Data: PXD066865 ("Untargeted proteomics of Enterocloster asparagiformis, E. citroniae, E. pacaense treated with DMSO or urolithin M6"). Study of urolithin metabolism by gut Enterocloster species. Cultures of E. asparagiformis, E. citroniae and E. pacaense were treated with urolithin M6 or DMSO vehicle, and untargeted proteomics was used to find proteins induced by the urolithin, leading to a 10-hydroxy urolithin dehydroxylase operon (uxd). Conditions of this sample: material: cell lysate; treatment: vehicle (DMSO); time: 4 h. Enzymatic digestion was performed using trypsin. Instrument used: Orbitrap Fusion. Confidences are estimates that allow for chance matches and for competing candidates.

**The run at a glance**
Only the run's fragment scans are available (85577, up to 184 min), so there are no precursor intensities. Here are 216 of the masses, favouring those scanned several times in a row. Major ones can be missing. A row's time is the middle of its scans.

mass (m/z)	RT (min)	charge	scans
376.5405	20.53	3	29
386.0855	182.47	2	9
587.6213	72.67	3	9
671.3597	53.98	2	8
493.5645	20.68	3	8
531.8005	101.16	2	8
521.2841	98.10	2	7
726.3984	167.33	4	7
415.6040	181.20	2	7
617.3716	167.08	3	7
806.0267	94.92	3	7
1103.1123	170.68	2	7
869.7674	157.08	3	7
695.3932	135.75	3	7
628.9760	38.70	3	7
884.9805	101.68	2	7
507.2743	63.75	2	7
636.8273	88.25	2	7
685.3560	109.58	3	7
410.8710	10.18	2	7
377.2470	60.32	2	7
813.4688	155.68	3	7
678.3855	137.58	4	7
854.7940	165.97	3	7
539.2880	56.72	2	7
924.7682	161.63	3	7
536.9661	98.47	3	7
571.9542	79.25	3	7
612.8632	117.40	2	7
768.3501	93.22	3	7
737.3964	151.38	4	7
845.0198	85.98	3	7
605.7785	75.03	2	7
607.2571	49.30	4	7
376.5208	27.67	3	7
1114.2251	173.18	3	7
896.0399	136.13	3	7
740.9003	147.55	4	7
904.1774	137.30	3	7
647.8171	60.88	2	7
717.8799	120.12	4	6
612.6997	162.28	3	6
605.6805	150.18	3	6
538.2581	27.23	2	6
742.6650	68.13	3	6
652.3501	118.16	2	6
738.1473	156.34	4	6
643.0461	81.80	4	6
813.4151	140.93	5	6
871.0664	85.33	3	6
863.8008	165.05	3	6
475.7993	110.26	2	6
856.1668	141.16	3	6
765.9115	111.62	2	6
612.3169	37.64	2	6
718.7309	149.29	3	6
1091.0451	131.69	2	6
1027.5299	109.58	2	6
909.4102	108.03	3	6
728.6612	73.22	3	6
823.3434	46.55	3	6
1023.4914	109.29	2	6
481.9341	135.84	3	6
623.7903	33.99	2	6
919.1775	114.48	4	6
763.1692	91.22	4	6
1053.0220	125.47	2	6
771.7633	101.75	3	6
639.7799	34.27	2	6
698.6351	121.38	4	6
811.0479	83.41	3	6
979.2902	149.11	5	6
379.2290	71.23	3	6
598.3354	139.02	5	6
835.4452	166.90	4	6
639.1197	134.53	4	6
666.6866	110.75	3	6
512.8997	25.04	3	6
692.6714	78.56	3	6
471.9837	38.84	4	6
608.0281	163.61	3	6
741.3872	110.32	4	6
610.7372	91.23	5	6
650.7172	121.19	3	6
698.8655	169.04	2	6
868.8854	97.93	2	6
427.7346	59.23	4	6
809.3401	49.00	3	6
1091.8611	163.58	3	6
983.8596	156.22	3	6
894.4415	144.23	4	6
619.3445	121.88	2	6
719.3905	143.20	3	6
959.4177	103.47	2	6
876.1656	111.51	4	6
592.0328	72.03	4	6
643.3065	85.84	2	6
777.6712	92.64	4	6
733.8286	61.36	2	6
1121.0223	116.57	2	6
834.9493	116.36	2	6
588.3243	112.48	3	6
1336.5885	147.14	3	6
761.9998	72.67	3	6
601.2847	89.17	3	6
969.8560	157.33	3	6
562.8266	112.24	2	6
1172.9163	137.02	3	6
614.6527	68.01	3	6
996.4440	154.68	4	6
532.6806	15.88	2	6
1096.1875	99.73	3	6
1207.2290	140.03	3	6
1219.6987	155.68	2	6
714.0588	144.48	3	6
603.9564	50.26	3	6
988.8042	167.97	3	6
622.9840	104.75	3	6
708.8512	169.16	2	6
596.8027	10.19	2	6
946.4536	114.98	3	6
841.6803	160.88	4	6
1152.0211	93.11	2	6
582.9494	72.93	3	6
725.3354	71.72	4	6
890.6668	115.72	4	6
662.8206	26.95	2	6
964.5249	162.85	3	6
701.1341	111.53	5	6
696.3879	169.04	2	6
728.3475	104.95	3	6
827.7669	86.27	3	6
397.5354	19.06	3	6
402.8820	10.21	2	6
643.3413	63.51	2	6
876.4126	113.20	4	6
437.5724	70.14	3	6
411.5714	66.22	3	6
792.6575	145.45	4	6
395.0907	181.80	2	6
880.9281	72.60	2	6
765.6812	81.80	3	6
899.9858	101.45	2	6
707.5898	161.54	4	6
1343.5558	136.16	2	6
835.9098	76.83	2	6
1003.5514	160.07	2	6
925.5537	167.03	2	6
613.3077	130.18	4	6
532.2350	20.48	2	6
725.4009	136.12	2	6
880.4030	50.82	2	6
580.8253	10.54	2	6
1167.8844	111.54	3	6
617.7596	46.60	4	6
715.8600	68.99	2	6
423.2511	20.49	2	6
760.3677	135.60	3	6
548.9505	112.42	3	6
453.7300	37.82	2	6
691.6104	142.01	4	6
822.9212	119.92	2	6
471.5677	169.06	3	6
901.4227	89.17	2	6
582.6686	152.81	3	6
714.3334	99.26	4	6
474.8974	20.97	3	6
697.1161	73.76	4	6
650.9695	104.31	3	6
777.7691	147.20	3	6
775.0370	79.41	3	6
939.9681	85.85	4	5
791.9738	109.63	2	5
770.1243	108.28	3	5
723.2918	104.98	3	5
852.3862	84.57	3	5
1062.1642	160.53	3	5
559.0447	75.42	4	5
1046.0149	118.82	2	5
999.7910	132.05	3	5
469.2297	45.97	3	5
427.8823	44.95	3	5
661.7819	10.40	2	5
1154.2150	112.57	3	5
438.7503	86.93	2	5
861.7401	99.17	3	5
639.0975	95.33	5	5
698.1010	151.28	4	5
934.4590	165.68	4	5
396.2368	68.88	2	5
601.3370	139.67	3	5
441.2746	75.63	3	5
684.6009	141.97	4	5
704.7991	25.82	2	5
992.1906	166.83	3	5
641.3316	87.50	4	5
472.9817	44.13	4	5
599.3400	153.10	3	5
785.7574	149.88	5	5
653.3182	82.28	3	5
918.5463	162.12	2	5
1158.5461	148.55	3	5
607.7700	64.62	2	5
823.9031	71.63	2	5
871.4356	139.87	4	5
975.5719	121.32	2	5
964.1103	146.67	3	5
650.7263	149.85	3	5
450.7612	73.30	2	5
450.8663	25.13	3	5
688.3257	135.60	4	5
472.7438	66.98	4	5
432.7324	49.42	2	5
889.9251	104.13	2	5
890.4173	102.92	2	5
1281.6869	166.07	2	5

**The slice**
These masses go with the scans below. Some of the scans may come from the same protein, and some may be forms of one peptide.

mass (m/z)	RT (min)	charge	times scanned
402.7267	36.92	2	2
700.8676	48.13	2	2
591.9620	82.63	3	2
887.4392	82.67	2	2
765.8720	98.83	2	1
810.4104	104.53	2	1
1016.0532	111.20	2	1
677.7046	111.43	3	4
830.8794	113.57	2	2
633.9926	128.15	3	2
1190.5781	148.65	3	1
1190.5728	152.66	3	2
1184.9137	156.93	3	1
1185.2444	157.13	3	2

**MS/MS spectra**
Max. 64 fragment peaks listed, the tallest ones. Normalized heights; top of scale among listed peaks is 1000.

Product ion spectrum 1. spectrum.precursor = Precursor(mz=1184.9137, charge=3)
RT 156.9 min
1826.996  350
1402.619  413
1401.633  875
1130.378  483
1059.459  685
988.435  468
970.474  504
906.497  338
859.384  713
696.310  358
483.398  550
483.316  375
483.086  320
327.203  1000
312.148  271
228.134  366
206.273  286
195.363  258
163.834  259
Matched peaks:
696.31: y6
859.38: y7 +Y
988.44: y8 +E
1059.46: y9 +A
1401.63: y12 +NEV
228.13: b2 +NL
327.20: b3 +V
970.47: b17 2+
Ranking:
* NLVIQPTHLMNGLEYTDLVNEVAEYSDAFEK | probable

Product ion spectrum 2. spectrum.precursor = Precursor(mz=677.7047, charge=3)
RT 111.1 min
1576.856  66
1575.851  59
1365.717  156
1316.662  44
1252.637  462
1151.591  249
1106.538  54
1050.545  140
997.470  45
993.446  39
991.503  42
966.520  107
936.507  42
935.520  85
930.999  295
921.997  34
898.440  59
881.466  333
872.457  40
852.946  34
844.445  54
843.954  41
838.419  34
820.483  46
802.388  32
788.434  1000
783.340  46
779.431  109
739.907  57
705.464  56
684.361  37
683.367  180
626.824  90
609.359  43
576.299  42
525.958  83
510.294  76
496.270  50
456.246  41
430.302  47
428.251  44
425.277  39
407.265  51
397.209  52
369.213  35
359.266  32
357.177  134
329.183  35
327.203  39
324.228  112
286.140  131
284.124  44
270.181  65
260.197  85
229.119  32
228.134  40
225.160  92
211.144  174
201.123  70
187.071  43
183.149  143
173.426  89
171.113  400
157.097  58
Matched peaks:
260.20: y2 +IK
359.27: y3 +V
430.30: y4 +A
705.46: y6 +FK
820.48: y7 +D
935.52: y8 +D
1050.55: y9 +D
1151.59: y10 +T
576.30: y10 2+
1252.64: y11 +T
626.82: y11 2+
1365.72: y12 +L
683.37: y12 2+
739.91: y13 2+ +L
1575.85: y14 +P
788.43: y14 2+
852.95: y15 2+ +E
881.47: y16 2+ +G
931.00: y17 2+ +V
966.52: y18 2+ +A
171.11: b2 +VA
270.18: b3 +V
327.20: b4 +G
456.25: b5 +E
779.43: y14-H2O 2+
843.95: y15-H2O 2+
844.45: y15-NH3 2+
872.46: y16-H2O 2+
922.00: y17-H2O 2+
428.25: a5
157.10: internal VG
183.15: internal PL-CO
187.07: internal GE
211.14: internal PL
228.13: internal AVG
284.12: internal GEP
286.14: internal VGE
324.23: internal PLL
357.18: internal AVGE
397.21: internal GEPL
425.28: internal PLLT
1576.86: y14 M+1
Ranking:
* VAVGEPLLTTDDDFKAVIK | secure

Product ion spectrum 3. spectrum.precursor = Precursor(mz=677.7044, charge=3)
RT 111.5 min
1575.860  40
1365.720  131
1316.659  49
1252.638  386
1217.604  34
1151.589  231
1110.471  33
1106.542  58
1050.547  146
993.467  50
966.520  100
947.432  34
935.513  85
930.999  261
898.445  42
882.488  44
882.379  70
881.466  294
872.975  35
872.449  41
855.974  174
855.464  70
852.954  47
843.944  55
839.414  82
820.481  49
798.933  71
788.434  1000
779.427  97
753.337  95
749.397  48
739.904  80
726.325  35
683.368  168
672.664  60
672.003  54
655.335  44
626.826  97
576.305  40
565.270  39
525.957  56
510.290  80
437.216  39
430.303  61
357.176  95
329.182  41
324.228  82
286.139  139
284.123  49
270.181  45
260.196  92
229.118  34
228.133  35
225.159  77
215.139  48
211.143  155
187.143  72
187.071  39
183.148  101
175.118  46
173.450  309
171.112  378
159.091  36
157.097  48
The same precursor as scan 2 and at about the same time. Shared peaks include that scan's y12 2+, y13 2+, y14, y14 2+, y15 2+, y16 2+, y17 2+ and y18 2+.
Matched peaks:
260.20: y2 +IK
430.30: y4 +AV
820.48: y7 +DFK
935.51: y8 +D
1050.55: y9 +D
1151.59: y10 +T
576.31: y10 2+
1252.64: y11 +T
626.83: y11 2+
1365.72: y12 +L
683.37: y12 2+
739.90: y13 2+ +L
1575.86: y14 +P
788.43: y14 2+
852.95: y15 2+ +E
881.47: y16 2+ +G
931.00: y17 2+ +V
966.52: y18 2+ +A
171.11: b2 +VA
270.18: b3 +V
779.43: y14-H2O 2+
843.94: y15-H2O 2+
872.45: y16-H2O 2+
157.10: internal VG
183.15: internal PL-CO
187.07: internal GE
187.14: internal LT-CO
211.14: internal PL
215.14: internal LT
228.13: internal AVG
284.12: internal GEP
286.14: internal VGE
324.23: internal PLL
357.18: internal AVGE
Ranking:
* VAVGEPLLTTDDDFKAVIK | secure

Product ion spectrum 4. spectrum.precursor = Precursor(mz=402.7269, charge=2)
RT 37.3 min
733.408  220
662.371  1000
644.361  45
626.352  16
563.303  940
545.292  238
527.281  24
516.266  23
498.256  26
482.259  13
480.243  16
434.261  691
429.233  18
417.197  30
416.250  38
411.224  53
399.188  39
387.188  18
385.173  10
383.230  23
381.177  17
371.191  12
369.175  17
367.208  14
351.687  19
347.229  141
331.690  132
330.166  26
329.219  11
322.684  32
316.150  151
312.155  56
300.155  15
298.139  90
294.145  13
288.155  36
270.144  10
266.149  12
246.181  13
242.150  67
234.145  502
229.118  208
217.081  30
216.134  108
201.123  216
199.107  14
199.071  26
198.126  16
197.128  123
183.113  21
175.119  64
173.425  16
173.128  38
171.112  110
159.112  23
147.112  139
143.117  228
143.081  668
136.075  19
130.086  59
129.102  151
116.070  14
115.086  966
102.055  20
Matched peaks:
147.11: y1 +K
234.15: y2 +S
347.23: y3 +L
434.26: y4 +S
563.30: y5 +E
662.37: y6 +V
331.69: y6 2+
733.41: y7 +A
367.21: y7 2+
143.08: b2 +AA
242.15: b3 +V
371.19: b4 +E
129.10: y1-H2O
130.09: y1-NH3
216.13: y2-H2O
329.22: y3-H2O
416.25: y4-H2O
545.29: y5-H2O
644.36: y6-H2O
322.68: y6-H2O 2+
115.09: a2
143.12: internal AV-CO
171.11: internal AV
173.13: internal SL-CO
183.11: internal SL-H2O
199.07: internal ES-H2O
201.12: internal SL
217.08: internal ES
229.12: internal VE
270.14: internal SLS-H2O
288.16: internal SLS
298.14: internal VES-H2O
300.16: internal AVE
312.16: internal ESL-H2O
316.15: internal VES
330.17: internal ESL
387.19: internal AVES
417.20: internal ESLS
429.23: internal VESL
102.06: Imm-E
Ranking:
* AAVESLSK | secure

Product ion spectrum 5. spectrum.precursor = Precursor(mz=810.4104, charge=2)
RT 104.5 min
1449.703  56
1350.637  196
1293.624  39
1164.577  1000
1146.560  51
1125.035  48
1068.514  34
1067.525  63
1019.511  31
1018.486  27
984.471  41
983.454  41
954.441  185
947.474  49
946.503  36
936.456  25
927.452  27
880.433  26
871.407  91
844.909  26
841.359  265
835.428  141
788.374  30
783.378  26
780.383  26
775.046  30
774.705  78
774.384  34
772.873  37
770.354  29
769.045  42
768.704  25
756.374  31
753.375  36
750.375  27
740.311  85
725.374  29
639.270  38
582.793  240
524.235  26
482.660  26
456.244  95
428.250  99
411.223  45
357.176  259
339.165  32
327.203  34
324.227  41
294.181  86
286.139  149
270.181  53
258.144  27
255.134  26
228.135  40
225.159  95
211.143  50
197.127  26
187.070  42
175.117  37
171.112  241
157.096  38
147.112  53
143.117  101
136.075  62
Compared with scan 3, this peptide measures about 411.29 Da lighter. Shared peaks include that scan's b2 and b3. Moved by the same mass: that scan's y8 to 524.24 (y4 here), y9 to 639.27 (y5 here), y10 to 740.31 (y6 here), y11 to 841.36 (y7 here), y12 to 954.44 (y8 here).
Matched peaks:
147.11: y1 +K
294.18: y2 +F
524.24: y4 +DD
639.27: y5 +D
740.31: y6 +T
841.36: y7 +T
954.44: y8 +L
1067.53: y9 +L
1164.58: y10 +P
582.79: y10 2+
1293.62: y11 +E
1350.64: y12 +G
1449.70: y13 +V
171.11: b2 +VA
270.18: b3 +V
327.20: b4 +G
456.24: b5 +E
1146.56: y10-H2O
143.12: a2
428.25: a5
157.10: internal VG
187.07: internal GE
211.14: internal PL
228.14: internal AVG
286.14: internal VGE
324.23: internal PLL
357.18: internal AVGE
Ranking:
* VAVGEPLLTTDDDFK | secure

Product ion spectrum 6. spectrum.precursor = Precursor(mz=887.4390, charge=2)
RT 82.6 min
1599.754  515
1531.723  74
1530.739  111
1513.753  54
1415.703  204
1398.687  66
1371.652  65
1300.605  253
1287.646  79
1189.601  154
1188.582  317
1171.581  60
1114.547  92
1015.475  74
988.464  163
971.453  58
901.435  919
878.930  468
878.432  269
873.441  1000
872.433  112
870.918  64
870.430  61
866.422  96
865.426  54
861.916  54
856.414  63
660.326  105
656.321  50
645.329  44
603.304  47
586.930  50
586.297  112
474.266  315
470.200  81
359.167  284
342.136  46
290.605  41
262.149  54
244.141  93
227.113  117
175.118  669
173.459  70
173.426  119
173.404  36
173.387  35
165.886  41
Matched peaks:
175.12: y1 +R
474.27: y4 +ALD
603.30: y5 +E
660.33: y6 +G
873.44: y8 +NV
988.46: y9 +D
1188.58: y11 +SI
1287.65: y12 +V
1415.70: y13 +Q
1530.74: y14 +D
244.14: b2 +SR
359.17: b3 +D
586.30: b5 +QV
901.44: b8 +SID
1015.48: b9 +N
1114.55: b10 +V
1171.58: b11 +G
1300.61: b12 +E
1371.65: b13 +A
1599.75: b15 +LD
856.41: y8-NH3
971.45: y9-NH3
1398.69: y13-NH3
227.11: b2-NH3
342.14: b3-NH3
470.20: b4-NH3
878.43: p-H2O 2+
878.93: p-NH3 2+
Ranking:
* SRDQVSIDNVGEALDR | secure

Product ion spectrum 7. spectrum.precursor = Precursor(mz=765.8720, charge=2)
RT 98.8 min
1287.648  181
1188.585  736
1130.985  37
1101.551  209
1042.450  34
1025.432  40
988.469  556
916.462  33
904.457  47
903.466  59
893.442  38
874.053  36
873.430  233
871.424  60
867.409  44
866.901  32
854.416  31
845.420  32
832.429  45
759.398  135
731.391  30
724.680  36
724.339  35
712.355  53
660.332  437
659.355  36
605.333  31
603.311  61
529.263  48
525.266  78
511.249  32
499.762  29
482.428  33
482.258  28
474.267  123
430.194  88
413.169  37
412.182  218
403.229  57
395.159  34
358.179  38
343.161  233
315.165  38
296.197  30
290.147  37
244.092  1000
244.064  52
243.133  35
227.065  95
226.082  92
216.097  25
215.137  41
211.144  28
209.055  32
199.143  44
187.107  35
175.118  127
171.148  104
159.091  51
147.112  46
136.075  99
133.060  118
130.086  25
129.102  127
Compared with scan 6, the neutral mass is about 243.13 Da lighter. Shared peaks include scan 6's y1, y4, y5, y6, y9, y11 and y12. Moved by the same mass: that scan's b5 to 343.16 (b3 here), b10 to 871.42 (b8 here).
Matched peaks:
175.12: y1 +R
290.15: y2 +D
403.23: y3 +L
474.27: y4 +A
603.31: y5 +E
660.33: y6 +G
759.40: y7 +V
988.47: y9 +DN
1101.55: y10 +I
1188.59: y11 +S
1287.65: y12 +V
244.09: b2 +DQ
343.16: b3 +V
430.19: b4 +S
871.42: b8
226.08: b2-H2O
227.07: b2-NH3
412.18: b4-H2O
413.17: b4-NH3
525.27: b5-H2O
216.10: a2
315.17: a3
187.11: internal VS
Ranking:
* DQVSIDNVGEALDR | secure

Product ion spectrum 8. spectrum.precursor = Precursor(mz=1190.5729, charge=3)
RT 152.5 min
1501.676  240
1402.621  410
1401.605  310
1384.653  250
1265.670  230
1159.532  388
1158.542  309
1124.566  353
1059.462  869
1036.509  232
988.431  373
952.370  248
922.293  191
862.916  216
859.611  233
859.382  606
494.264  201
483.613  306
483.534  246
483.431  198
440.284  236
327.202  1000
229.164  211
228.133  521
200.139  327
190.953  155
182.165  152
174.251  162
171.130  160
Compared with scan 1, this peptide measures about 16.98 Da heavier. Recurring here: that scan's b2, b3, y7, y8, y9 and y12.
Matched peaks:
494.26: y4
859.38: y7 +YSD
988.43: y8 +E
1059.46: y9 +A
1158.54: y10 +V
1401.61: y12 +NE
1402.62: y24 2+
1501.68: y26 2+ +PT
228.13: b2 +NL
327.20: b3 +V
440.28: b4 +I
200.14: a2
Ranking:
* NLVIQPTHLM(ox)N(deam)GLEYTDLVNEVAEYSDAFEK | favoured
* NLVIQPTHLM(ox)NGLEYTDLVN(deam)EVAEYSDAFEK | outside chance

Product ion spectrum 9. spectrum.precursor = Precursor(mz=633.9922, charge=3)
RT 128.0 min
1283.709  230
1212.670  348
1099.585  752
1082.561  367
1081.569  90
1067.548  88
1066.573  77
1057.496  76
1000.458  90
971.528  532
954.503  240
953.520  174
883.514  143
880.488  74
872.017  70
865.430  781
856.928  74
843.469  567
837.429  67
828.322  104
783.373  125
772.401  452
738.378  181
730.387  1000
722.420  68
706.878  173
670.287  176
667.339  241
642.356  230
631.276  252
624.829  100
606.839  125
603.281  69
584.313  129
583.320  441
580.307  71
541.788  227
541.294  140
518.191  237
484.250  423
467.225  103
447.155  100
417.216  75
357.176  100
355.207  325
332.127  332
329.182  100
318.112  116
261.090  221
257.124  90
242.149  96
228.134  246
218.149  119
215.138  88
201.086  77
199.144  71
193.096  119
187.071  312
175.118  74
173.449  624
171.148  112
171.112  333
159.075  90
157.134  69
Matched peaks:
218.15: y2 +AK
355.21: y3 +H
484.25: y4 +E
583.32: y5 +V
730.39: y6 +F
843.47: y7 +L
971.53: y8 +Q
1099.59: y9 +Q
1212.67: y10 +I
606.84: y10 2+
1283.71: y11 +A
642.36: y11 2+
706.88: y12 2+ +E
772.40: y13 2+ +M
865.43: y15 2+ +GE
171.11: b2 +GL
228.13: b3 +G
357.18: b4 +E
1057.50: b10
467.23: y4-NH3
953.52: y8-H2O
954.50: y8-NH3
1081.57: y9-H2O
1082.56: y9-NH3
541.29: y9-H2O 2+
541.79: y9-NH3 2+
670.29: b7-H2O
783.37: b8-H2O
329.18: a4
159.08: internal GE-CO
187.07: internal GE
201.09: internal EA
242.15: internal IQ
257.12: internal QQ
261.09: internal EM
318.11: internal GEM
332.13: internal MEA
447.16: internal GEME
Ranking:
* GLGEMEAIQQLFVEHAK | secure

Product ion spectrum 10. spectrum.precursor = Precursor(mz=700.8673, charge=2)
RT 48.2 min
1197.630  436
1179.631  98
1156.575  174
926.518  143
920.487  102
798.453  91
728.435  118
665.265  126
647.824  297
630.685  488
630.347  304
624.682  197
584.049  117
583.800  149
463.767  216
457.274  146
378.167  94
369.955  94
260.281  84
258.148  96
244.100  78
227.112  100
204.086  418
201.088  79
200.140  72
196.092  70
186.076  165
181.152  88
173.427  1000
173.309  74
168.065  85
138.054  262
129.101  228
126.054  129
Matched peaks: no assignments
Ranking: unassigned

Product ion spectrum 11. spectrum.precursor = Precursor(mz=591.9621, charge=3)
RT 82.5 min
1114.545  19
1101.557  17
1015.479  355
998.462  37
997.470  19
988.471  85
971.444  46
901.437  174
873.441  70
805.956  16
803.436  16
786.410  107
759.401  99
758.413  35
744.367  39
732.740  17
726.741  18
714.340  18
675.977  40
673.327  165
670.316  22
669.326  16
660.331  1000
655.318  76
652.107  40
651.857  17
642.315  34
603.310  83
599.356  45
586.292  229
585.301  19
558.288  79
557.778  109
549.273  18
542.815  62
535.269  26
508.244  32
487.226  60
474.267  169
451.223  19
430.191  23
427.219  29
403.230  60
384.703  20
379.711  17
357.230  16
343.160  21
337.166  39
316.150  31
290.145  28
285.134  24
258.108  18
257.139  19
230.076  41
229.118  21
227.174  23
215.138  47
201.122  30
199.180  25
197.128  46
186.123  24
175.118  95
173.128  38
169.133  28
Same neutral mass as scan 6, at another charge and at about the same time. Recurring here: that scan's b9, b10, y1, y4, y5, y6, y8 and y9.
Matched peaks:
175.12: y1 +R
290.15: y2 +D
403.23: y3 +L
474.27: y4 +A
603.31: y5 +E
660.33: y6 +G
759.40: y7 +V
873.44: y8 +N
988.47: y9 +D
1101.56: y10 +I
487.23: b4
586.29: b5 +V
673.33: b6 +S
337.17: b6 2+
786.41: b7 +I
901.44: b8 +D
451.22: b8 2+
1015.48: b9 +N
508.24: b9 2+
1114.55: b10 +V
557.78: b10 2+
585.30: y5-H2O
642.32: y6-H2O
971.44: y9-NH3
285.13: b5-NH3 2+
655.32: b6-H2O
384.70: b7-H2O 2+
997.47: b9-H2O
998.46: b9-NH3
758.41: a7
173.13: internal SI-CO
201.12: internal SI
229.12: internal ID
230.08: internal DN
258.11: internal GEA
316.15: internal SID
343.16: internal DQV
430.19: internal DQVS
Ranking:
* SRDQVSIDNVGEALDR | secure

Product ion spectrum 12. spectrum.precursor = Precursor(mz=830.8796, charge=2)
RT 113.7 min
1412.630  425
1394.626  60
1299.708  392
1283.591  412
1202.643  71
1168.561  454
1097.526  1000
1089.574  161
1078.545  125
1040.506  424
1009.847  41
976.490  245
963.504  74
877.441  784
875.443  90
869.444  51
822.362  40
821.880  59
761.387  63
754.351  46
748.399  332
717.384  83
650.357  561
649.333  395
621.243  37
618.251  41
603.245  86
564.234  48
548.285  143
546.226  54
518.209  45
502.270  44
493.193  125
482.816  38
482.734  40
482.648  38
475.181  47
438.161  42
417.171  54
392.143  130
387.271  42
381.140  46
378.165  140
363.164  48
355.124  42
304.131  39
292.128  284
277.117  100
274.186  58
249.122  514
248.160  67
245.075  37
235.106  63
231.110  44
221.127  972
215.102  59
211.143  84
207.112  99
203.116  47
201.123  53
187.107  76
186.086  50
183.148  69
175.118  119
Matched peaks:
175.12: y1 +R
274.19: y2 +V
387.27: y3 +L
548.29: y4 +C[+58.0055]
649.33: y5 +T
748.40: y6 +V
877.44: y7 +E
1040.51: y8 +Y
1097.53: y9 +G
1168.56: y10 +A
1283.59: y11 +D
1412.63: y12 +E
249.12: b2 +TF
378.17: b3 +E
493.19: b4 +D
564.23: b5 +A
621.24: b6 +G
1394.63: y12-H2O
231.11: b2-H2O
475.18: b4-H2O
603.25: b6-H2O
221.13: a2
821.88: p-H2O 2+
822.36: p-NH3 2+
201.12: internal VT
245.08: internal ED
277.12: internal FE
292.13: internal AGY
392.14: internal FED
Ranking:
* TFEDAGYEVTC[+58.0055]LVR | probable

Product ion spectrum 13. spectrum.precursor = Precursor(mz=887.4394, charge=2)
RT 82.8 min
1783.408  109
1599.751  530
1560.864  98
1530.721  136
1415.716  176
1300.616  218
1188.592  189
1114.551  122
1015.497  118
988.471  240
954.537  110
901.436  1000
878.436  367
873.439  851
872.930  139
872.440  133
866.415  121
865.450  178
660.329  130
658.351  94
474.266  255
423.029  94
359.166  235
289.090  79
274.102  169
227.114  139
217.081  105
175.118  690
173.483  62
The same neutral mass as scan 11, at another charge and at about the same time. Shared peaks include that scan's b8, b9, b10, y1, y4, y6, y8 and y9.
Matched peaks:
175.12: y1 +R
474.27: y4 +ALD
660.33: y6 +GE
873.44: y8 +NV
988.47: y9 +D
1188.59: y11 +SI
1415.72: y13 +QV
1530.72: y14 +D
359.17: b3 +SRD
901.44: b8
1015.50: b9 +N
1114.55: b10 +V
1300.62: b12 +GE
1599.75: b15 +ALD
227.11: b2-NH3
878.44: p-H2O 2+
Ranking:
* SRDQVSIDNVGEALDR | secure

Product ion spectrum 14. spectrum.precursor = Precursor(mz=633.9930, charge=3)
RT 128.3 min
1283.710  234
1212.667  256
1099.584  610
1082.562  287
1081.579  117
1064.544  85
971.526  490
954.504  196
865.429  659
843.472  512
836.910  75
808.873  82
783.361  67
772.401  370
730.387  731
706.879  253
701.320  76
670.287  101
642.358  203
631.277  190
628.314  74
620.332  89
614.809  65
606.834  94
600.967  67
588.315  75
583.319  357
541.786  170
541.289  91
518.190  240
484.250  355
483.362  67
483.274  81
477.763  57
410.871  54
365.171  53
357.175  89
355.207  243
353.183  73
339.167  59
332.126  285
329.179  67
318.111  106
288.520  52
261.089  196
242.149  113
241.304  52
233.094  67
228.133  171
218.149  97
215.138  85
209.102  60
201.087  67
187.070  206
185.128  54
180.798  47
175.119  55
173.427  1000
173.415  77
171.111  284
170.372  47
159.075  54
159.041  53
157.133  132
Same precursor as scan 9 and at about the same time. Shared peaks include scan 9's y9, y10, y10 2+, y11, y11 2+, y12 2+, y13 2+ and y15 2+.
Matched peaks:
218.15: y2 +AK
355.21: y3 +H
484.25: y4 +E
583.32: y5 +V
730.39: y6 +F
843.47: y7 +L
971.53: y8 +Q
1099.58: y9 +Q
1212.67: y10 +I
606.83: y10 2+
1283.71: y11 +A
642.36: y11 2+
706.88: y12 2+ +E
772.40: y13 2+ +M
836.91: y14 2+ +E
865.43: y15 2+ +G
171.11: b2 +GL
228.13: b3 +G
357.18: b4 +E
954.50: y8-NH3
1081.58: y9-H2O
1082.56: y9-NH3
541.29: y9-H2O 2+
541.79: y9-NH3 2+
339.17: b4-H2O
670.29: b7-H2O
783.36: b8-H2O
329.18: a4
628.31: p-NH3 3+
157.13: internal AI-CO
159.08: internal GE-CO
185.13: internal AI
187.07: internal GE
201.09: internal EA
209.10: internal HA
233.09: internal EM-CO
242.15: internal IQ
261.09: internal EM
318.11: internal GEM
332.13: internal MEA
Ranking:
* GLGEMEAIQQLFVEHAK | secure

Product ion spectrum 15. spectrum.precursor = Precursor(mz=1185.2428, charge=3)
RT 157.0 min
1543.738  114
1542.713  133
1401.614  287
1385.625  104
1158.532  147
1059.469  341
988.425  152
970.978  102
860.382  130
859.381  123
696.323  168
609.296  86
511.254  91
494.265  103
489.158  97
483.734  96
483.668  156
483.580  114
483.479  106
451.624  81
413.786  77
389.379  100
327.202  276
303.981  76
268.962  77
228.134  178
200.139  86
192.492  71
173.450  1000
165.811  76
Relative to scan 1, this peptide measures about 0.99 Da heavier. The peaks in common include that scan's b2, b3, y6, y7, y8, y9 and y12. Shifted by that mass, divided by the ion's charge: scan 1's b17 2+ to 970.98.
Matched peaks:
494.27: y4
609.30: y5 +D
696.32: y6 +S
859.38: y7 +Y
988.43: y8 +E
1059.47: y9 +A
1158.53: y10 +V
1401.61: y12 +NE
228.13: b2 +NL
327.20: b3 +V
970.98: b17 2+
1385.63: y24-H2O 2+
200.14: a2
860.38: y7 M+1
Ranking:
* NLVIQPTHLMN(deam)GLEYTDLVNEVAEYSDAFEK | favoured
* NLVIQPTHLMNGLEYTDLVNEVAEYSDAFEK isolated at M+1 | outside chance

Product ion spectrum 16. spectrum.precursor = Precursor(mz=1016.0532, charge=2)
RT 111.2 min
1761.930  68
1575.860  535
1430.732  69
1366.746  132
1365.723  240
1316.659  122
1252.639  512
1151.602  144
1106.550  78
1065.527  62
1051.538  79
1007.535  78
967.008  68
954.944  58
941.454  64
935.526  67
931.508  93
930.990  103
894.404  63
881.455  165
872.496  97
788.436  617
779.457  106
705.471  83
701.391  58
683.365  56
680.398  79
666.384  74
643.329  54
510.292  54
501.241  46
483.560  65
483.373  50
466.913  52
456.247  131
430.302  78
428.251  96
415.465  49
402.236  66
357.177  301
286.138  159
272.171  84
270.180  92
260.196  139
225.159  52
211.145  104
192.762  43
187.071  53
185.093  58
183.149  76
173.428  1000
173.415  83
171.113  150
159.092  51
Same neutral mass as scan 2, at another charge and at about the same time. The peaks in common include that scan's y10, y11, y12, y12 2+, y14, y14 2+, y16 2+ and y17 2+.
Matched peaks:
260.20: y2 +IK
430.30: y4 +AV
705.47: y6 +FK
935.53: y8 +DD
1151.60: y10 +TD
1252.64: y11 +T
1365.72: y12 +L
683.37: y12 2+
1575.86: y14 +PL
788.44: y14 2+
1761.93: y16 +GE
881.46: y16 2+
930.99: y17 2+ +V
171.11: b2 +VA
270.18: b3 +V
456.25: b5 +GE
666.38: b7 +PL
779.46: b8 +L
428.25: a5
1007.54: p-NH3 2+
183.15: internal PL-CO
187.07: internal GE
211.15: internal PL
286.14: internal VGE
357.18: internal AVGE
Ranking:
* VAVGEPLLTTDDDFKAVIK | secure

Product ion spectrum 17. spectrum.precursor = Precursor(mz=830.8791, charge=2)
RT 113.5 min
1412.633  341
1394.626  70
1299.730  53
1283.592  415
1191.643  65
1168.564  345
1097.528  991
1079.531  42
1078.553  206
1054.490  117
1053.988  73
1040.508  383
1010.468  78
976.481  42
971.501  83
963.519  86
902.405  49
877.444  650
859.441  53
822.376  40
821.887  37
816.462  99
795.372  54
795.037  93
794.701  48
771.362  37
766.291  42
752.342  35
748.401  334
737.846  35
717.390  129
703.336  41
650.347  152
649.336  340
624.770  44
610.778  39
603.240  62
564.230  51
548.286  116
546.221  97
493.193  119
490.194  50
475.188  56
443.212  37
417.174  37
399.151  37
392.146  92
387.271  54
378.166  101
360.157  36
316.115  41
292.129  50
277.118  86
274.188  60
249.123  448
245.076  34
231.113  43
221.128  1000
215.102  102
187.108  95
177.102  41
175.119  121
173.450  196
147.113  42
The same precursor as scan 12 and at about the same time. Recurring here: scan 12's y5, y6, y7, y8, y9, y10, y11 and y12.
Matched peaks:
175.12: y1 +R
274.19: y2 +V
387.27: y3 +L
548.29: y4 +C[+58.0055]
649.34: y5 +T
748.40: y6 +V
877.44: y7 +E
1040.51: y8 +Y
1097.53: y9 +G
1168.56: y10 +A
1283.59: y11 +D
1412.63: y12 +E
249.12: b2 +TF
378.17: b3 +E
493.19: b4 +D
564.23: b5 +A
859.44: y7-H2O
1394.63: y12-H2O
231.11: b2-H2O
360.16: b3-H2O
546.22: b5-H2O
603.24: b6-H2O
221.13: a2
245.08: internal ED
277.12: internal FE
292.13: internal AGY
316.12: internal EDA
392.15: internal FED
Ranking:
* TFEDAGYEVTC[+58.0055]LVR | probable

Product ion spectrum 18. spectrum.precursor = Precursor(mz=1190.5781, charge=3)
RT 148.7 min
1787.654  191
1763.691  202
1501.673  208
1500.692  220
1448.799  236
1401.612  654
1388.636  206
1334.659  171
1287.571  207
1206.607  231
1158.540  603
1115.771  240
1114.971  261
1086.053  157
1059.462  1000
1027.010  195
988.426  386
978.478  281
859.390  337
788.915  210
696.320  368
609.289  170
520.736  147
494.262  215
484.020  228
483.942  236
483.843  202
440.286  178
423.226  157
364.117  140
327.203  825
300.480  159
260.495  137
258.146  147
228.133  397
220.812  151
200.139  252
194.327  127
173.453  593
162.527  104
Matched peaks:
423.23: y3 +FEK
494.26: y4 +A
609.29: y5 +D
696.32: y6 +S
859.39: y7 +Y
988.43: y8 +E
1059.46: y9 +A
1158.54: y10 +V
1287.57: y11 +E
1401.61: y12 +N
1500.69: y13 +V
228.13: b2 +NL
327.20: b3 +V
440.29: b4 +I
788.92: b14 2+
978.48: b17 2+ +YTD
258.15: y2-H2O
200.14: a2
Ranking:
* NLVIQPTHLM(ox)NGLEYTDLVNEVAEYSDAFEK isolated at M+1 | secure

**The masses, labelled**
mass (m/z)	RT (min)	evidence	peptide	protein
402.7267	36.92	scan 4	AAVESLSK	Sirohydrochlorin cobaltochelatase (A0AA41K827)
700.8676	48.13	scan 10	no label	-
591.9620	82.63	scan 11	SRDQVSIDNVGEALDR	Sirohydrochlorin cobaltochelatase (A0AA41K827)
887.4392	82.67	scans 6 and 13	SRDQVSIDNVGEALDR	Sirohydrochlorin cobaltochelatase (A0AA41K827)
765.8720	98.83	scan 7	DQVSIDNVGEALDR	Sirohydrochlorin cobaltochelatase (A0AA41K827)
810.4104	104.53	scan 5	VAVGEPLLTTDDDFK	Sirohydrochlorin cobaltochelatase (A0AA41K827)
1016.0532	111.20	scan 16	VAVGEPLLTTDDDFKAVIK	Sirohydrochlorin cobaltochelatase (A0AA41K827)
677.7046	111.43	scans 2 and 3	VAVGEPLLTTDDDFKAVIK	Sirohydrochlorin cobaltochelatase (A0AA41K827)
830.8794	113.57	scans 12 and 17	TFEDAGYEVTC[+58.0055]LVR	Sirohydrochlorin cobaltochelatase (A0AA41K827)
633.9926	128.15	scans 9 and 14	GLGEMEAIQQLFVEHAK	Sirohydrochlorin cobaltochelatase (A0AA41K827)
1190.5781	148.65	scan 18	NLVIQPTHLM(ox)NGLEYTDLVNEVAEYSDAFEK isolated at M+1	Sirohydrochlorin cobaltochelatase (A0AA41K827)
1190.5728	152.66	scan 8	NLVIQPTHLM(ox)N(deam)GLEYTDLVNEVAEYSDAFEK (uncertain)	Sirohydrochlorin cobaltochelatase (A0AA41K827)
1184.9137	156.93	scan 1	NLVIQPTHLMNGLEYTDLVNEVAEYSDAFEK	Sirohydrochlorin cobaltochelatase (A0AA41K827)
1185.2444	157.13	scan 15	NLVIQPTHLMN(deam)GLEYTDLVNEVAEYSDAFEK (uncertain)	Sirohydrochlorin cobaltochelatase (A0AA41K827)

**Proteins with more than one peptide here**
- Scans 1, 2, 3, 4, 5, 6, 7, 8, 9, 11, 12, 13, 14, 15, 16, 17 and 18: 8 peptides of Sirohydrochlorin cobaltochelatase (GPL26_20975, A0AA41K827, Enterocloster citroniae). These scans cover residues 141-156, 164-213 and 313-351 of its 351 residues.